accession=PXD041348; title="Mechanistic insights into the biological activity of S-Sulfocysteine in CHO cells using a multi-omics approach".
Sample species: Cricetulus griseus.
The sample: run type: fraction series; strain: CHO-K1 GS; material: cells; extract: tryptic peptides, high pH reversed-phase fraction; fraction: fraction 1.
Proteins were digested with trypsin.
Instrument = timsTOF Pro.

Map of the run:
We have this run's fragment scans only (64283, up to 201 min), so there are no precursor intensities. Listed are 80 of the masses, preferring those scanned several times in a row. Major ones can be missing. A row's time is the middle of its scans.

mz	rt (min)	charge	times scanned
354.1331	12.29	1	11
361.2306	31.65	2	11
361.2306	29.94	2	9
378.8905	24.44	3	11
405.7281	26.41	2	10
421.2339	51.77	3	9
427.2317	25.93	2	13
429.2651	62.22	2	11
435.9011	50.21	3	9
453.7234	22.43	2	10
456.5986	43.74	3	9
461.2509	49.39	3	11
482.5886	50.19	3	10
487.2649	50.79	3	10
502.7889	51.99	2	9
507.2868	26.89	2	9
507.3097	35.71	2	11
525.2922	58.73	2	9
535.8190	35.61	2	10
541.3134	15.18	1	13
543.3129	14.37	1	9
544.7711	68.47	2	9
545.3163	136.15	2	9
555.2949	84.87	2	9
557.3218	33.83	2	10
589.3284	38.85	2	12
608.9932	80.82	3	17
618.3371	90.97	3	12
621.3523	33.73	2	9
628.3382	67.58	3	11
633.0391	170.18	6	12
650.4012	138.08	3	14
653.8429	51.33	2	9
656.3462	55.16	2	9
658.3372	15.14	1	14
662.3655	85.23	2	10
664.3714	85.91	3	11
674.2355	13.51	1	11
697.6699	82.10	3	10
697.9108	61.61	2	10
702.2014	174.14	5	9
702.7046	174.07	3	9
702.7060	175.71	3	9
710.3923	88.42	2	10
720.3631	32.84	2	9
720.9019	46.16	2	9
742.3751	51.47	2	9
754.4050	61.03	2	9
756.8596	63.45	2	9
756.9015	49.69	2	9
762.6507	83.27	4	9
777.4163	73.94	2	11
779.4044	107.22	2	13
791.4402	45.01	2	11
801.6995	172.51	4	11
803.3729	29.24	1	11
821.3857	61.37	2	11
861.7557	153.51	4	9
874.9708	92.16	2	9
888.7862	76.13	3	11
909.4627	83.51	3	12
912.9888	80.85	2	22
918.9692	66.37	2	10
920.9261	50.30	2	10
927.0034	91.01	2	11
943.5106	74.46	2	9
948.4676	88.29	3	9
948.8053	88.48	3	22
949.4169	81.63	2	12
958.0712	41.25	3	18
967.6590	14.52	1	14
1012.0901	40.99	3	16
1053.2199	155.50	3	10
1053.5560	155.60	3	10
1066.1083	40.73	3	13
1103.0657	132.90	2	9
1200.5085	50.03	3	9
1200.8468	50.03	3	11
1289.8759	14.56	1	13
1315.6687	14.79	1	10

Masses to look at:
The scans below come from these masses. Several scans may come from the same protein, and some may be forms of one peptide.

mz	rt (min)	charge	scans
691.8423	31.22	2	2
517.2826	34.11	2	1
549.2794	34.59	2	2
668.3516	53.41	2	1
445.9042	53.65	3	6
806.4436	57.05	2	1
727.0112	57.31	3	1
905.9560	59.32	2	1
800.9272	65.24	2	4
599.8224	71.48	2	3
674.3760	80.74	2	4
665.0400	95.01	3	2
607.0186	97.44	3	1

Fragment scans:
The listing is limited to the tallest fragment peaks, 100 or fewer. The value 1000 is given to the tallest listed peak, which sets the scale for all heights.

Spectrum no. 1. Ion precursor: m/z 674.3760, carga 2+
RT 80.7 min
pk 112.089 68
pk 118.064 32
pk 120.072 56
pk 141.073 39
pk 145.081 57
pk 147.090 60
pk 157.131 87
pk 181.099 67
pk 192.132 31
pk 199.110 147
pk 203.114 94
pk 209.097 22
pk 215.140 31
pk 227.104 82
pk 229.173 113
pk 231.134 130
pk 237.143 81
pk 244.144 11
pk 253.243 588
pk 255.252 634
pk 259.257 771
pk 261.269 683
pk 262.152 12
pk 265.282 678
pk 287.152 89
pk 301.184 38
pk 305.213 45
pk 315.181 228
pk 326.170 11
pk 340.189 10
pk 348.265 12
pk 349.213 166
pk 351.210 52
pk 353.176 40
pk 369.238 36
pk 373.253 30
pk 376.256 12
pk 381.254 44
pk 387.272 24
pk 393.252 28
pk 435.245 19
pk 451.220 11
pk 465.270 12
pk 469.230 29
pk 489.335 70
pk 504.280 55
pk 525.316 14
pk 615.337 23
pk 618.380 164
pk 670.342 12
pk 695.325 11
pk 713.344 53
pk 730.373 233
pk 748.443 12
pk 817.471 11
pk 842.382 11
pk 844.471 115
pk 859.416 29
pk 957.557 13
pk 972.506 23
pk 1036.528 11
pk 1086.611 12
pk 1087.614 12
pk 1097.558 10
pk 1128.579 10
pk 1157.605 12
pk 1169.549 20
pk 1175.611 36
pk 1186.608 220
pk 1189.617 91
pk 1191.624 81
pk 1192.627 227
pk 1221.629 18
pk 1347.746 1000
Assignment: [TMTpro]-ALEPELESR
Assignment confidence: 0.75
Fragment matches: 1347.75 [parent], 730.37 [y6], 618.38 [b3], 844.47 [b5], 489.34 [b2], 504.28 [y4], 713.34 [y6-NH3], 305.21 [cleaved tag], 859.42 [y7], 972.51 [y8], 957.56 [b6], 1087.61 [b7 M+1], 376.26 [b1], 262.15 [y2], 1086.61 [b7], 244.14 [y2-H2O], 842.38 [y7-NH3]

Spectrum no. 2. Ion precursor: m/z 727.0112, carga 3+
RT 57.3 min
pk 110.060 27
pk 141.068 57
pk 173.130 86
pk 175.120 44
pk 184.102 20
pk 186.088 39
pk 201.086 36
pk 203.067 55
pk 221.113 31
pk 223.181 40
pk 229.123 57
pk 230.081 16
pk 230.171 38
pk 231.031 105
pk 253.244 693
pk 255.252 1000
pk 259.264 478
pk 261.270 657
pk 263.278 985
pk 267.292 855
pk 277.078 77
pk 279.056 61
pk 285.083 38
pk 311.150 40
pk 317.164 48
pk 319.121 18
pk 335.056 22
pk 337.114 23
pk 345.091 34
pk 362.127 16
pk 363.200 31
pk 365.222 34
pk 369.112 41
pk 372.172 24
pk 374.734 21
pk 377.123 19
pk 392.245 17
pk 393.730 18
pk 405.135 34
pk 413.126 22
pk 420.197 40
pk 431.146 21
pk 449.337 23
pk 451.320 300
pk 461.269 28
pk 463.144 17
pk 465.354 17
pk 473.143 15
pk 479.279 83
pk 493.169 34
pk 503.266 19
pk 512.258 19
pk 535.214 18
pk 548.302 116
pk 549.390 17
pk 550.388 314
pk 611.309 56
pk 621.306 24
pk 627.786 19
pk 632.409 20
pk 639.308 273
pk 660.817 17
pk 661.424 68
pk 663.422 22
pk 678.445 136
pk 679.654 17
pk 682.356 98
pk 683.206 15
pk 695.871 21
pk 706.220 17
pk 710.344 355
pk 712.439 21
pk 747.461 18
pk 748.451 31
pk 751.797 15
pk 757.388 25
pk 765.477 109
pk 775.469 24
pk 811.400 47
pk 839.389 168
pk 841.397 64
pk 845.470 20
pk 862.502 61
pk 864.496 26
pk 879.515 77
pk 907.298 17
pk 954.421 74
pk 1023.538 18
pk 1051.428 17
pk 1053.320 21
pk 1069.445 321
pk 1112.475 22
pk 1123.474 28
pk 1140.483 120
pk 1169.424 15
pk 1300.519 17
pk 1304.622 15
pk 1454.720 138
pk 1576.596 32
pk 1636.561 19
Assignment: [TMTpro]-SSC[Carbamidomethyl]AEDDAC[Carbamidomethyl]NSQVK[TMTpro]
Assignment confidence: 0.99
Fragment matches: 710.34 [b4], 1069.45 [b7], 550.39 [y2], 451.32 [y1], 639.31 [b3], 839.39 [b5], 678.45 [y3], 1140.48 [b8], 765.48 [y4], 682.36 [a4], 479.28 [b2], 879.52 [y5], 954.42 [b6], 661.42 [y3-NH3], 862.50 [y5-NH3], 611.31 [a3], 748.45 [y4-NH3], 461.27 [b2-H2O], 621.31 [b3-H2O], 374.73 [y4-NH3^2], 747.46 [y4-H2O], 392.25 [b1], 1051.43 [b7-H2O], 1300.52 [b9]

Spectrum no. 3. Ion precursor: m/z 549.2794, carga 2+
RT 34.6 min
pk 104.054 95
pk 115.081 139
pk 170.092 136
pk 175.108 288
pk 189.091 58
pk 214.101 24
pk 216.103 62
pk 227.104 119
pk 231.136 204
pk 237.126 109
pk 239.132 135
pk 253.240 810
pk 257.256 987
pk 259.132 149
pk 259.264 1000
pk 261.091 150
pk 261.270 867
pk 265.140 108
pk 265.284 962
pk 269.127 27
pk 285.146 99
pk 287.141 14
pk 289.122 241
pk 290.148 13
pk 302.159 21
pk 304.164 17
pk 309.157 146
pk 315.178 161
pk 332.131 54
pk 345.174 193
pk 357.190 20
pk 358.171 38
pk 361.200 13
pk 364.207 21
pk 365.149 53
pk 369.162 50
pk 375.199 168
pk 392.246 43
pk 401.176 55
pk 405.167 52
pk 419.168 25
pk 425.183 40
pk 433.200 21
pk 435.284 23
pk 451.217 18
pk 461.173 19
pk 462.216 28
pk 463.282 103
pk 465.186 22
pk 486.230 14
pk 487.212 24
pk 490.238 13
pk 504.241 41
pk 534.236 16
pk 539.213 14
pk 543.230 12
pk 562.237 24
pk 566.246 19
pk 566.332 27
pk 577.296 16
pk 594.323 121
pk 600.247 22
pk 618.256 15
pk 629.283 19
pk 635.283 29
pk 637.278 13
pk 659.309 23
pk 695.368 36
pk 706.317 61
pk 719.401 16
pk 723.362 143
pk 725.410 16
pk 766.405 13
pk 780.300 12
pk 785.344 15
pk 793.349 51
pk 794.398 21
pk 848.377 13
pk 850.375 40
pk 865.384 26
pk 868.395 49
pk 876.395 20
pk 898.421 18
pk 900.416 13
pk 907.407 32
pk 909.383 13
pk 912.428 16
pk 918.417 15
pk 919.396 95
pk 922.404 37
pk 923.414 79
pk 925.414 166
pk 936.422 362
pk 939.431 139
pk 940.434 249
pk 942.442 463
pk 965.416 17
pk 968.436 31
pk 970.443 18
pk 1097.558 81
Assignment: [TMTpro]-SAMEAER
Assignment confidence: 0.90
Fragment matches: 375.20 [y3], 723.36 [b4], 594.32 [b3], 463.28 [b2], 104.05 [immonium M], 1097.56 [parent], 706.32 [y6], 392.25 [b1], 504.24 [y4], 358.17 [y3-NH3], 695.37 [a4], 635.28 [y5], 566.33 [a3], 487.21 [y4-NH3], 435.28 [a2], 794.40 [b5], 357.19 [y3-H2O], 304.16 [y2], 618.26 [y5-NH3], 486.23 [y4-H2O], 766.41 [a5]

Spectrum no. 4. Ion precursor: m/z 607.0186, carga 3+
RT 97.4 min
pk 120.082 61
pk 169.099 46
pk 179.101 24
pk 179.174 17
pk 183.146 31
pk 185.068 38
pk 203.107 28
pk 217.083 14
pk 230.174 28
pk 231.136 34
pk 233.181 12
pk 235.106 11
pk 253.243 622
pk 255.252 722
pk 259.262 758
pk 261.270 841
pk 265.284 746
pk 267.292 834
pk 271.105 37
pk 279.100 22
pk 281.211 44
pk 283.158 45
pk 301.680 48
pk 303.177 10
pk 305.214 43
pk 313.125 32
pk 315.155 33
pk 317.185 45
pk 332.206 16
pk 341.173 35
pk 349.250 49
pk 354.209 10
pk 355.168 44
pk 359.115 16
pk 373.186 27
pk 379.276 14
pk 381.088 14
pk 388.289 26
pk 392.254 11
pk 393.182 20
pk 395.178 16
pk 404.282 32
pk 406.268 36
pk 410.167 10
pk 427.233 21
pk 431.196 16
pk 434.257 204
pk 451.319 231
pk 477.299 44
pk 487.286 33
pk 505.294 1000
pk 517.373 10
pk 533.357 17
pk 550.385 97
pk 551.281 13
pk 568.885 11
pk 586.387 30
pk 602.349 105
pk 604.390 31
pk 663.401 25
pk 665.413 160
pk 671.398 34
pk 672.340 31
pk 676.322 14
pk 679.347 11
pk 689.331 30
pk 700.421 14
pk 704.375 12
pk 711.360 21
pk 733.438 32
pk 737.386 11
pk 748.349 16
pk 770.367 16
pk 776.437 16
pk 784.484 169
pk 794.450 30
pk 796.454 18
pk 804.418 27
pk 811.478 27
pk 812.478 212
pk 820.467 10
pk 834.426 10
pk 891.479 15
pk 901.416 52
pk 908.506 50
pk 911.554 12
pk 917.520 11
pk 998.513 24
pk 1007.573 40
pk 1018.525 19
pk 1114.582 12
Assignment: [TMTpro]-EAPPLVNEDVK[TMTpro]
Assignment confidence: 0.99
Fragment matches: 505.29 [b2], 451.32 [y1], 812.48 [b5], 434.26 [b1], 784.48 [a5], 665.41 [y3], 602.35 [b3], 550.39 [y2], 908.51 [y5], 477.30 [a2], 305.21 [cleaved tag], 1007.57 [y6], 406.27 [a1], 487.29 [b2-H2O], 794.45 [y4], 533.36 [y2-NH3], 776.44 [y4-H2O], 891.48 [y5-NH3], 911.55 [b6]

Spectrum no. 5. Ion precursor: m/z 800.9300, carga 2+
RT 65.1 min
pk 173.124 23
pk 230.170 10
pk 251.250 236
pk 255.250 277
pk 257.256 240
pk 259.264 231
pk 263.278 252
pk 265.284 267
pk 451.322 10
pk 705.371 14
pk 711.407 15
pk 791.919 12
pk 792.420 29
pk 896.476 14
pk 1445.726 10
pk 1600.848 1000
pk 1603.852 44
Assignment: [TMTpro]-AAEEANMEK[TMTpro]
Assignment confidence: 0.90
Fragment matches: 1600.85 [parent], 792.42 [parent-NH3^2], 711.41 [y3], 705.37 [b4], 896.48 [y5], 791.92 [parent-H2O^2], 451.32 [y1]

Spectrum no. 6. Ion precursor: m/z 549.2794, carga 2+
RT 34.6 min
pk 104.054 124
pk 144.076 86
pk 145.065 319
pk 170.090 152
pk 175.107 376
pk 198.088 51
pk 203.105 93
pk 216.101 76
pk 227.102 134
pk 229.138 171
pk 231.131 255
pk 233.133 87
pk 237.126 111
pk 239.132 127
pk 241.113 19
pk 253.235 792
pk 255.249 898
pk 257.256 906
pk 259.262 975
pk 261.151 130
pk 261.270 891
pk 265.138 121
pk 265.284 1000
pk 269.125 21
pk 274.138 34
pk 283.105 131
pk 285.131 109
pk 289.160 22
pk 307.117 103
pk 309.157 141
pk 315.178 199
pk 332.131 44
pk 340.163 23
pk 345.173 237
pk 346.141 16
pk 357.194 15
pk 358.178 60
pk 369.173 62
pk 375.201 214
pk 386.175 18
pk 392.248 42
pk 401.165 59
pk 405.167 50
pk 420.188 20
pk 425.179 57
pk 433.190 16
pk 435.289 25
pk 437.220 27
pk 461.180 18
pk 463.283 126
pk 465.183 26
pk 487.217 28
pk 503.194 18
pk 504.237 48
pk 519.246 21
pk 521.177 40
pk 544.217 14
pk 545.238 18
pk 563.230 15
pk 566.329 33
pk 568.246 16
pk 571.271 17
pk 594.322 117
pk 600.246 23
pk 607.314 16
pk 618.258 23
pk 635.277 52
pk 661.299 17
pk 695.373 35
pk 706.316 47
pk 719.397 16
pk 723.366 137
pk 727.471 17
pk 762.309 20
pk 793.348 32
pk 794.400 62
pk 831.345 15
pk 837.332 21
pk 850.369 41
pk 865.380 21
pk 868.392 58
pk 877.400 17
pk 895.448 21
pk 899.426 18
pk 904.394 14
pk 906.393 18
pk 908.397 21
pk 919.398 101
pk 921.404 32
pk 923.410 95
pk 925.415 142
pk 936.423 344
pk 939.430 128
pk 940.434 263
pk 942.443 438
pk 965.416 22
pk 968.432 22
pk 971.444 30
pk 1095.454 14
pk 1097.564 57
Same precursor as scan 3 and at about the same time. Recurring here: that scan's b2, b3, b4, b5, y3, y4, y5 and y6.
Assignment: [TMTpro]-SAMEAER
Assignment confidence: 0.90
Fragment matches: 375.20 [y3], 723.37 [b4], 463.28 [b2], 104.05 [immonium M], 594.32 [b3], 794.40 [b5], 635.28 [y5], 504.24 [y4], 706.32 [y6], 392.25 [b1], 695.37 [a4], 566.33 [a3], 487.22 [y4-NH3], 435.29 [a2], 618.26 [y5-NH3]

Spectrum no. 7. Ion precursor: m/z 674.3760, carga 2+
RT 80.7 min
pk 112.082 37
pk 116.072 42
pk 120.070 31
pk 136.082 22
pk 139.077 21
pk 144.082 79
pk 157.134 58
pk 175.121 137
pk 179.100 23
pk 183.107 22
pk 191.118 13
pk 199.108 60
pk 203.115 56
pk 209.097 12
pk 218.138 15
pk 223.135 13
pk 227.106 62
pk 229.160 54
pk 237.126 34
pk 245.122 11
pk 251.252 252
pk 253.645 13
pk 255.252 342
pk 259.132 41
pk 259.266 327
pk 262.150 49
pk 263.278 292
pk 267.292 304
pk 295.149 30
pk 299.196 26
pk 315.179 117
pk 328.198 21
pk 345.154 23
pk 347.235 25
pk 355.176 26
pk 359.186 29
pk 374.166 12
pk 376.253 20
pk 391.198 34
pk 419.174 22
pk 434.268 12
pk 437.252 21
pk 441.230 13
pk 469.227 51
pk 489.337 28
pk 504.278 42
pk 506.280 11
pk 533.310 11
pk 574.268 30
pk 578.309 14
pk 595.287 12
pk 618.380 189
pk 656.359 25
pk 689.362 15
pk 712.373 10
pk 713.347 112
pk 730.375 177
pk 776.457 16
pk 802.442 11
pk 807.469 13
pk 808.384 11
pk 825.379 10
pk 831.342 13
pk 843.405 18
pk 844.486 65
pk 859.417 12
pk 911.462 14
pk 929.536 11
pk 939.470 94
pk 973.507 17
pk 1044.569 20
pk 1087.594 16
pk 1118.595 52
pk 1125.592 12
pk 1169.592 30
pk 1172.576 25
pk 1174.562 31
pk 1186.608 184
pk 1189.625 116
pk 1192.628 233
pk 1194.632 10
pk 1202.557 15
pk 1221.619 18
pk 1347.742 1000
Assignment: [TMTpro]-ALEPELESR
Assignment confidence: 0.99
Fragment matches: 1347.74 [parent], 618.38 [b3], 730.38 [y6], 175.12 [y1], 713.35 [y6-NH3], 844.49 [b5], 262.15 [y2], 504.28 [y4], 391.20 [y3], 489.34 [b2], 376.25 [b1], 374.17 [y3-NH3], 859.42 [y7], 245.12 [y2-NH3], 712.37 [y6-H2O]

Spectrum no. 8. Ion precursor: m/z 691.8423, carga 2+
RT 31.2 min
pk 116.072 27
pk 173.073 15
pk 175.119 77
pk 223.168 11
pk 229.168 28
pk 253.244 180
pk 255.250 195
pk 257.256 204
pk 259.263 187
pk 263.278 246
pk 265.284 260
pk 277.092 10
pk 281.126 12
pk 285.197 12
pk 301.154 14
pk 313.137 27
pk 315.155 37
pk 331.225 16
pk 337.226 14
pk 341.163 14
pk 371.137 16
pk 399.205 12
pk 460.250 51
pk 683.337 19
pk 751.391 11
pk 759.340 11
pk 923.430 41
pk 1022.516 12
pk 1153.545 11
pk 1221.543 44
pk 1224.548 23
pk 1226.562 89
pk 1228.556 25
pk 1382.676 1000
Assignment: [TMTpro]-GSSSGAGDVADR
Assignment confidence: 0.90
Fragment matches: 1382.68 [parent], 175.12 [y1], 460.25 [y4], 923.43 [b8], 683.34 [parent-NH3^2], 1022.52 [b9], 751.39 [b6]

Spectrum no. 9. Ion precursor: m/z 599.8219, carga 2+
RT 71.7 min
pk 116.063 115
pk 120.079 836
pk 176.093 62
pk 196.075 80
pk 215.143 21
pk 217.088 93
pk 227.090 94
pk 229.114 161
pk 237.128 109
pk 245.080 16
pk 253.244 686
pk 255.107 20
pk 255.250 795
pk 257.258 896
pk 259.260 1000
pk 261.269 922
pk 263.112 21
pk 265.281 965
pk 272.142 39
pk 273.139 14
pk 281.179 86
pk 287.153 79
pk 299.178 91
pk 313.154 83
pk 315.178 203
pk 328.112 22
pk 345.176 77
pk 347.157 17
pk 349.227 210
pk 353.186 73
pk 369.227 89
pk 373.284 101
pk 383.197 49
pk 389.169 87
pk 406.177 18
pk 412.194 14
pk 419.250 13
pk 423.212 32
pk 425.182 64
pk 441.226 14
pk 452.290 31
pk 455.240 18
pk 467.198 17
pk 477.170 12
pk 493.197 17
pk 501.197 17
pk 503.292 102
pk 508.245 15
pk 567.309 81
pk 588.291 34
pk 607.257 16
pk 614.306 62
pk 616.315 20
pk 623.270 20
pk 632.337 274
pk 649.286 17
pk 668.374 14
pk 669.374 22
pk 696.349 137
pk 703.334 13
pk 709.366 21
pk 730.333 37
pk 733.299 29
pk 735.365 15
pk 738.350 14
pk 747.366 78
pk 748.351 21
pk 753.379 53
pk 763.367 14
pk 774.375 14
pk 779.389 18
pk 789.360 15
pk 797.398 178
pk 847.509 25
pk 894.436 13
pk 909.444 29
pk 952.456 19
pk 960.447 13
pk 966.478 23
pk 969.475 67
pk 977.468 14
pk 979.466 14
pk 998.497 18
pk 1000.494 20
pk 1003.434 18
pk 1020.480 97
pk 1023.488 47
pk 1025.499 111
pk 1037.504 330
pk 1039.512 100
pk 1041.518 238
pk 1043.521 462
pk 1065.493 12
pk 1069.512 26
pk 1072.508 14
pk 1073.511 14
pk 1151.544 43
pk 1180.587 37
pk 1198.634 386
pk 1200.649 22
Assignment: unknown

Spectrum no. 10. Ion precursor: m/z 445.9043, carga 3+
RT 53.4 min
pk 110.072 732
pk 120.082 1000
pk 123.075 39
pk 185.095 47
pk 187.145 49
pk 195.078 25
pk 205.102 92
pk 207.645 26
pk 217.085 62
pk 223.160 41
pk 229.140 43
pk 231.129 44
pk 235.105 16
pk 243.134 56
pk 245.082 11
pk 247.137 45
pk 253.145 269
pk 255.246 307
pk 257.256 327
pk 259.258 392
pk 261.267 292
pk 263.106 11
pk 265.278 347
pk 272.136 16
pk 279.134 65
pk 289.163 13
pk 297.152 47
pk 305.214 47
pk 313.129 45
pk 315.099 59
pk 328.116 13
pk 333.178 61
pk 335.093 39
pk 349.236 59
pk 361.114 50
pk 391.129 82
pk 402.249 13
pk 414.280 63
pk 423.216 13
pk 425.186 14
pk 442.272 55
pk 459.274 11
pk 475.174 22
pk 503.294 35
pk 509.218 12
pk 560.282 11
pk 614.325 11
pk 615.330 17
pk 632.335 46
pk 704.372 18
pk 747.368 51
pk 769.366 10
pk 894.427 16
Assignment: [TMTpro]-HFDETINR
Assignment confidence: 0.99
Fragment matches: 120.08 [immonium F], 110.07 [immonium H], 414.28 [a1], 442.27 [b1], 747.37 [y6], 305.21 [cleaved tag], 632.34 [y5], 503.29 [y4], 704.37 [b3], 894.43 [y7], 272.14 [y2-NH3], 402.25 [y3], 289.16 [y2], 614.33 [y5-H2O]

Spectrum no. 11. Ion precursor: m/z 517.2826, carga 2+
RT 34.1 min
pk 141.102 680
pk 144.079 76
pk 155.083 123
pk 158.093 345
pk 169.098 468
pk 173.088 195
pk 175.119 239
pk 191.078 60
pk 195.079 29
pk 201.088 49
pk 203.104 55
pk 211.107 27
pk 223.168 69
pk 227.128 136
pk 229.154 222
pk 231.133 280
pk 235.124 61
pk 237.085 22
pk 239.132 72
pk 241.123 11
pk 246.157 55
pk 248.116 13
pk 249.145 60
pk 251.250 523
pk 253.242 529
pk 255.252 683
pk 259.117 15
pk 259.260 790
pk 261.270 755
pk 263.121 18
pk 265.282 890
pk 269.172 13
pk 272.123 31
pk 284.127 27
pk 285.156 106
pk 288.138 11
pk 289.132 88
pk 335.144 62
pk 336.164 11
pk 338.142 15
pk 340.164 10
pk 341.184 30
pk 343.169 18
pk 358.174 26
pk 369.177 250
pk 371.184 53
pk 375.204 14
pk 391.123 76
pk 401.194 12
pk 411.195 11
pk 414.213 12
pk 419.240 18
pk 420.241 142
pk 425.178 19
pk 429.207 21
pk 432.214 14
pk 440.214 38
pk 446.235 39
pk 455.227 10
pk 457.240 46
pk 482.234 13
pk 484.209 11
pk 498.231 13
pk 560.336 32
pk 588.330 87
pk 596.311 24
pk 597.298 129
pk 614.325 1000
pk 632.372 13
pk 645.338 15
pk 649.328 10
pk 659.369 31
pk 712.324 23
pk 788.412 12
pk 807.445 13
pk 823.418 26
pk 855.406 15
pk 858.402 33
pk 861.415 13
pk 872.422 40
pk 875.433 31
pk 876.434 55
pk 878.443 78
Assignment: [TMTpro]-DPAAEAR
Assignment confidence: 0.95
Fragment matches: 614.33 [y6], 158.09 [y1-NH3], 369.18 [internal PAAE], 175.12 [y1], 420.24 [b1], 597.30 [y6-NH3], 588.33 [b3], 246.16 [y2], 446.24 [y4], 440.21 [internal PAAEA], 560.34 [a3], 272.12 [internal AAE], 659.37 [b4], 358.17 [y3-NH3], 596.31 [y6-H2O], 429.21 [y4-NH3], 788.41 [b5]

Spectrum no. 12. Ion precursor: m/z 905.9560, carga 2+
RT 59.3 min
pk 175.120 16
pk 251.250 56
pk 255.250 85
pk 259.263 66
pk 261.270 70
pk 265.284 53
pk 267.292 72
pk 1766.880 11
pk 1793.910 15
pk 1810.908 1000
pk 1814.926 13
Assignment: [TMTpro]-EGAEGTSPSLSAASSR
Assignment confidence: 0.60
Fragment matches: 1810.91 [parent], 175.12 [y1]

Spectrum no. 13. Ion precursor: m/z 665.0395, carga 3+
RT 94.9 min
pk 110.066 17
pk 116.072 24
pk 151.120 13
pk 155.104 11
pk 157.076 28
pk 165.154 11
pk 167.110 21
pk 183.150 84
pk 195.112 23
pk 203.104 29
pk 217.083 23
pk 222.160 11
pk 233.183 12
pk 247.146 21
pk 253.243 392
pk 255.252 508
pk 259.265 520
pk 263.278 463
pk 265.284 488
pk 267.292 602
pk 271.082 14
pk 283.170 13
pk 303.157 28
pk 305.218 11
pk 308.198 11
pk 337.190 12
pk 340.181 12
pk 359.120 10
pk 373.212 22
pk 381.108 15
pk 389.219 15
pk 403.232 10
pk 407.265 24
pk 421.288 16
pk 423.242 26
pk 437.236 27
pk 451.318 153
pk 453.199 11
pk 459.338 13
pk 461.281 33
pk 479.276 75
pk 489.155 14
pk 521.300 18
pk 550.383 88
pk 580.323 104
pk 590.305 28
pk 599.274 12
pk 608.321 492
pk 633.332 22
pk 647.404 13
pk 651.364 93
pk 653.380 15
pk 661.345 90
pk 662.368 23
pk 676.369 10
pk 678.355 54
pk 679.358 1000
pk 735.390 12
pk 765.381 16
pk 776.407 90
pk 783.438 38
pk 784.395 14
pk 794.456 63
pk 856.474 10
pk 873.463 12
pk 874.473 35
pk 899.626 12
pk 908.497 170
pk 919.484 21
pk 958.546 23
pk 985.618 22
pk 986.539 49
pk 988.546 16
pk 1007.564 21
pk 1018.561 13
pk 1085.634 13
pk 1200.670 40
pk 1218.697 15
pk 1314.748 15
Compared with scan 4, the neutral mass is about 174.06 Da heavier. The peaks in common include that scan's y1, y2, y4, y5 and y6. Shifted by that mass: scan 4's b1 to 608.32 (b3 here), b2 to 679.36 (b4 here), b3 to 776.41 (b5 here), b5 to 986.54 (b7 here), b6 to 1085.63 (b8 here).
Assignment: [TMTpro]-SSEAPPLVNEDVK[TMTpro]
Assignment confidence: 0.99
Fragment matches: 679.36 [b4], 608.32 [b3], 908.50 [y5], 451.32 [y1], 580.32 [a3], 651.36 [a4], 776.41 [b5], 661.35 [b4-H2O], 550.38 [y2], 479.28 [b2], 794.46 [y4], 986.54 [b7], 1200.67 [y8-NH3], 590.31 [b3-H2O], 407.27 [internal PPLV], 958.55 [a7], 1007.56 [y6], 1314.75 [y9], 389.22 [y4-NH3^2], 647.40 [y3-H2O], 1085.63 [b8], 873.46 [b6], 308.20 [internal PPL], 359.12 [internal NED]

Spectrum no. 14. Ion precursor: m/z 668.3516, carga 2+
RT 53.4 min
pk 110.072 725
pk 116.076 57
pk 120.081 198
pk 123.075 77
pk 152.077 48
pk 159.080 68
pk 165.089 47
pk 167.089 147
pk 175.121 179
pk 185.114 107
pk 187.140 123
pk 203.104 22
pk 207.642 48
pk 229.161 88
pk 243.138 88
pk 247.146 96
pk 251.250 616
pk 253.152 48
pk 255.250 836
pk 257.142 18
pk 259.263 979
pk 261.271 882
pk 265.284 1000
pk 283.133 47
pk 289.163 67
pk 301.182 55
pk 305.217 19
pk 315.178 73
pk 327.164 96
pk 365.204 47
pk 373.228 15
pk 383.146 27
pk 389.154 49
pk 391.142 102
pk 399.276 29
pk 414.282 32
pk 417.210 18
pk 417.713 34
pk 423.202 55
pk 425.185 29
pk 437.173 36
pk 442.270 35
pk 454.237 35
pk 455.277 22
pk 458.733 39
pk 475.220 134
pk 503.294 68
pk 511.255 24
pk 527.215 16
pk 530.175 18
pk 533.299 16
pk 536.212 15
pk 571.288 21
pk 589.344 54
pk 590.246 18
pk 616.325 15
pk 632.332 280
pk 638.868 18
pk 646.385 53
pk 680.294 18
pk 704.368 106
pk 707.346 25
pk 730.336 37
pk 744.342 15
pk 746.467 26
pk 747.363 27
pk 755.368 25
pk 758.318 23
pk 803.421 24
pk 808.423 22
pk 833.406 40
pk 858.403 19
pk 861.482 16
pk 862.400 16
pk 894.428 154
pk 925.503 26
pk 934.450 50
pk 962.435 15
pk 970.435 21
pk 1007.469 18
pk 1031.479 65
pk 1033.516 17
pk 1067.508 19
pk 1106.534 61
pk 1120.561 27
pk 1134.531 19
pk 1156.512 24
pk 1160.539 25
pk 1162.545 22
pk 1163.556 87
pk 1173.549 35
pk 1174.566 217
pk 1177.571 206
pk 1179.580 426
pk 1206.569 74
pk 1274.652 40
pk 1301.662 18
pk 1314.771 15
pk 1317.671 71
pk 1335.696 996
Same neutral mass as scan 10, in a different charge state and at about the same time. The peaks in common include that scan's b1, b3, y2, y4, y5, y6 and y7.
Assignment: [TMTpro]-HFDETINR
Assignment confidence: 0.99
Fragment matches: 1335.70 [parent], 110.07 [immonium H], 632.33 [y5], 120.08 [immonium F], 175.12 [y1], 894.43 [y7], 704.37 [b3], 503.29 [y4], 289.16 [y2], 589.34 [b2], 934.45 [b5], 833.41 [b4], 458.73 [b5-H2O^2], 730.34 [y6-NH3], 442.27 [b1], 414.28 [a1], 747.36 [y6], 305.22 [cleaved tag], 417.21 [b4^2]

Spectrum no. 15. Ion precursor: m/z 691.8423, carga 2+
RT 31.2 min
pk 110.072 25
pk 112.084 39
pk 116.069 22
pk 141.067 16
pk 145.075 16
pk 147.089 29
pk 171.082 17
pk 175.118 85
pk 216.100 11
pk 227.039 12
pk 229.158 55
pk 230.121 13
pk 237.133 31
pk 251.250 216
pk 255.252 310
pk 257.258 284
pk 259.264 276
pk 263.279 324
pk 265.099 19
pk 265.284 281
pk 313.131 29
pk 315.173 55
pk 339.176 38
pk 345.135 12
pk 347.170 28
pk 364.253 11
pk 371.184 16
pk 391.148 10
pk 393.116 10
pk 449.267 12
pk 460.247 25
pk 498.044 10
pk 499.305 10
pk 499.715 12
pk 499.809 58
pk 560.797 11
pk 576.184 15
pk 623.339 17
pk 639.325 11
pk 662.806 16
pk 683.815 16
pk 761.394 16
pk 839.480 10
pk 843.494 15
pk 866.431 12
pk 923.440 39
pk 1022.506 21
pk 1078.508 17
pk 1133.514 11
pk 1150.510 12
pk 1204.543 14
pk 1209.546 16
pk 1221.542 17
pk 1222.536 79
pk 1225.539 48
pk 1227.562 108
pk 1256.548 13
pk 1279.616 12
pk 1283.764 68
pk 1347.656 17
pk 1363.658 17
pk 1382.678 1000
The same precursor as scan 8 and at about the same time. Shared peaks include that scan's b8, b9, y1 and y4.
Assignment: [TMTpro]-GSSSGAGDVADR
Assignment confidence: 0.90
Fragment matches: 1382.68 [parent], 175.12 [y1], 923.44 [b8], 460.25 [y4], 1022.51 [b9], 623.34 [b4], 449.27 [b2]

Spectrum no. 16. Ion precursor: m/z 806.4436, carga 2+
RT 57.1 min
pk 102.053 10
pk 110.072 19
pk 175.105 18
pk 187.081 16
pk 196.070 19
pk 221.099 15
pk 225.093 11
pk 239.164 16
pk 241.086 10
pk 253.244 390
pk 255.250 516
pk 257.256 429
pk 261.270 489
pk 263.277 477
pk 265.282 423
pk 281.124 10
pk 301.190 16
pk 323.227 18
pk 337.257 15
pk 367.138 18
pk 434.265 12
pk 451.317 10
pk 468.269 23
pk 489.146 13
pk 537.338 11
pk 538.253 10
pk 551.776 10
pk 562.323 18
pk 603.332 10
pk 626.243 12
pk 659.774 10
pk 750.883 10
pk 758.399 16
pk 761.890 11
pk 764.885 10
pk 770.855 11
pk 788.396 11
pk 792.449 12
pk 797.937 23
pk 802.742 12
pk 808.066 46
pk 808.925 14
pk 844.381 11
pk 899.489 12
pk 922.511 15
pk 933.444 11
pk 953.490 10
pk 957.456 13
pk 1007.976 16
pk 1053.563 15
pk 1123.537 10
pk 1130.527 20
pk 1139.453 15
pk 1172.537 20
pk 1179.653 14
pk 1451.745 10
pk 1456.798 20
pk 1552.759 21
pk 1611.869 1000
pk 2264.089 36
Assignment: [TMTpro]-EGAQNEVEK[TMTpro]
Assignment confidence: 0.90
Fragment matches: 1611.87 [parent], 797.94 [parent-NH3^2], 562.32 [b3], 922.51 [y5], 434.27 [b1], 933.44 [b6], 451.32 [y1], 102.05 [immonium E]

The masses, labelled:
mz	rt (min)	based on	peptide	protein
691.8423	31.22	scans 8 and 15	[TMTpro]-GSSSGAGDVADR	Spata5
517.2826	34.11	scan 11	[TMTpro]-DPAAEAR	Rpn1
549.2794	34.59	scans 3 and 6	[TMTpro]-SAMEAER	Rpn1
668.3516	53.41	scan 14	[TMTpro]-HFDETINR	Rpn1
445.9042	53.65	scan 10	[TMTpro]-HFDETINR	Rpn1
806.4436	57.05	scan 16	[TMTpro]-EGAQNEVEK[TMTpro]	Spata5
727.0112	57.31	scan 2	[TMTpro]-SSC[Carbamidomethyl]AEDDAC[Carbamidomethyl]NSQVK[TMTpro]	Lima1
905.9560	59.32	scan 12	[TMTpro]-EGAEGTSPSLSAASSR (uncertain)	Spata5, if the peptide is right
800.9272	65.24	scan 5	[TMTpro]-AAEEANMEK[TMTpro]	Lima1
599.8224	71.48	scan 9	unknown	-
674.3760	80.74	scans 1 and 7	[TMTpro]-ALEPELESR	Rpn1
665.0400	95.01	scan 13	[TMTpro]-SSEAPPLVNEDVK[TMTpro]	Rpn1
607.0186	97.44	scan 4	[TMTpro]-EAPPLVNEDVK[TMTpro]	Rpn1

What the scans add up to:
- Scans 2 and 5: 2 peptides of LIM domain and actin binding 1 (Lima1, G3HX69). These scans cover residues 44-52 and 336-349 of its 759 residues.
- Scans 3, 4, 6, 7, 10, 11, 13 and 14: 6 peptides of Dolichyl-diphosphooligosaccharide--protein glycosyltransferase subunit 1 (Rpn1, G3HID0). These scans cover residues 27-39, 74-82, 468-474, 497-504 and 567-573 of its 609 residues. Scan 1 may belong here too.
- Scans 8, 15 and 16: 2 peptides of ATPase family gene 2 protein homolog A (Spata5, G3HTL1). These scans cover residues 463-471 and 737-748 of its 893 residues. Scan 12 may belong here too.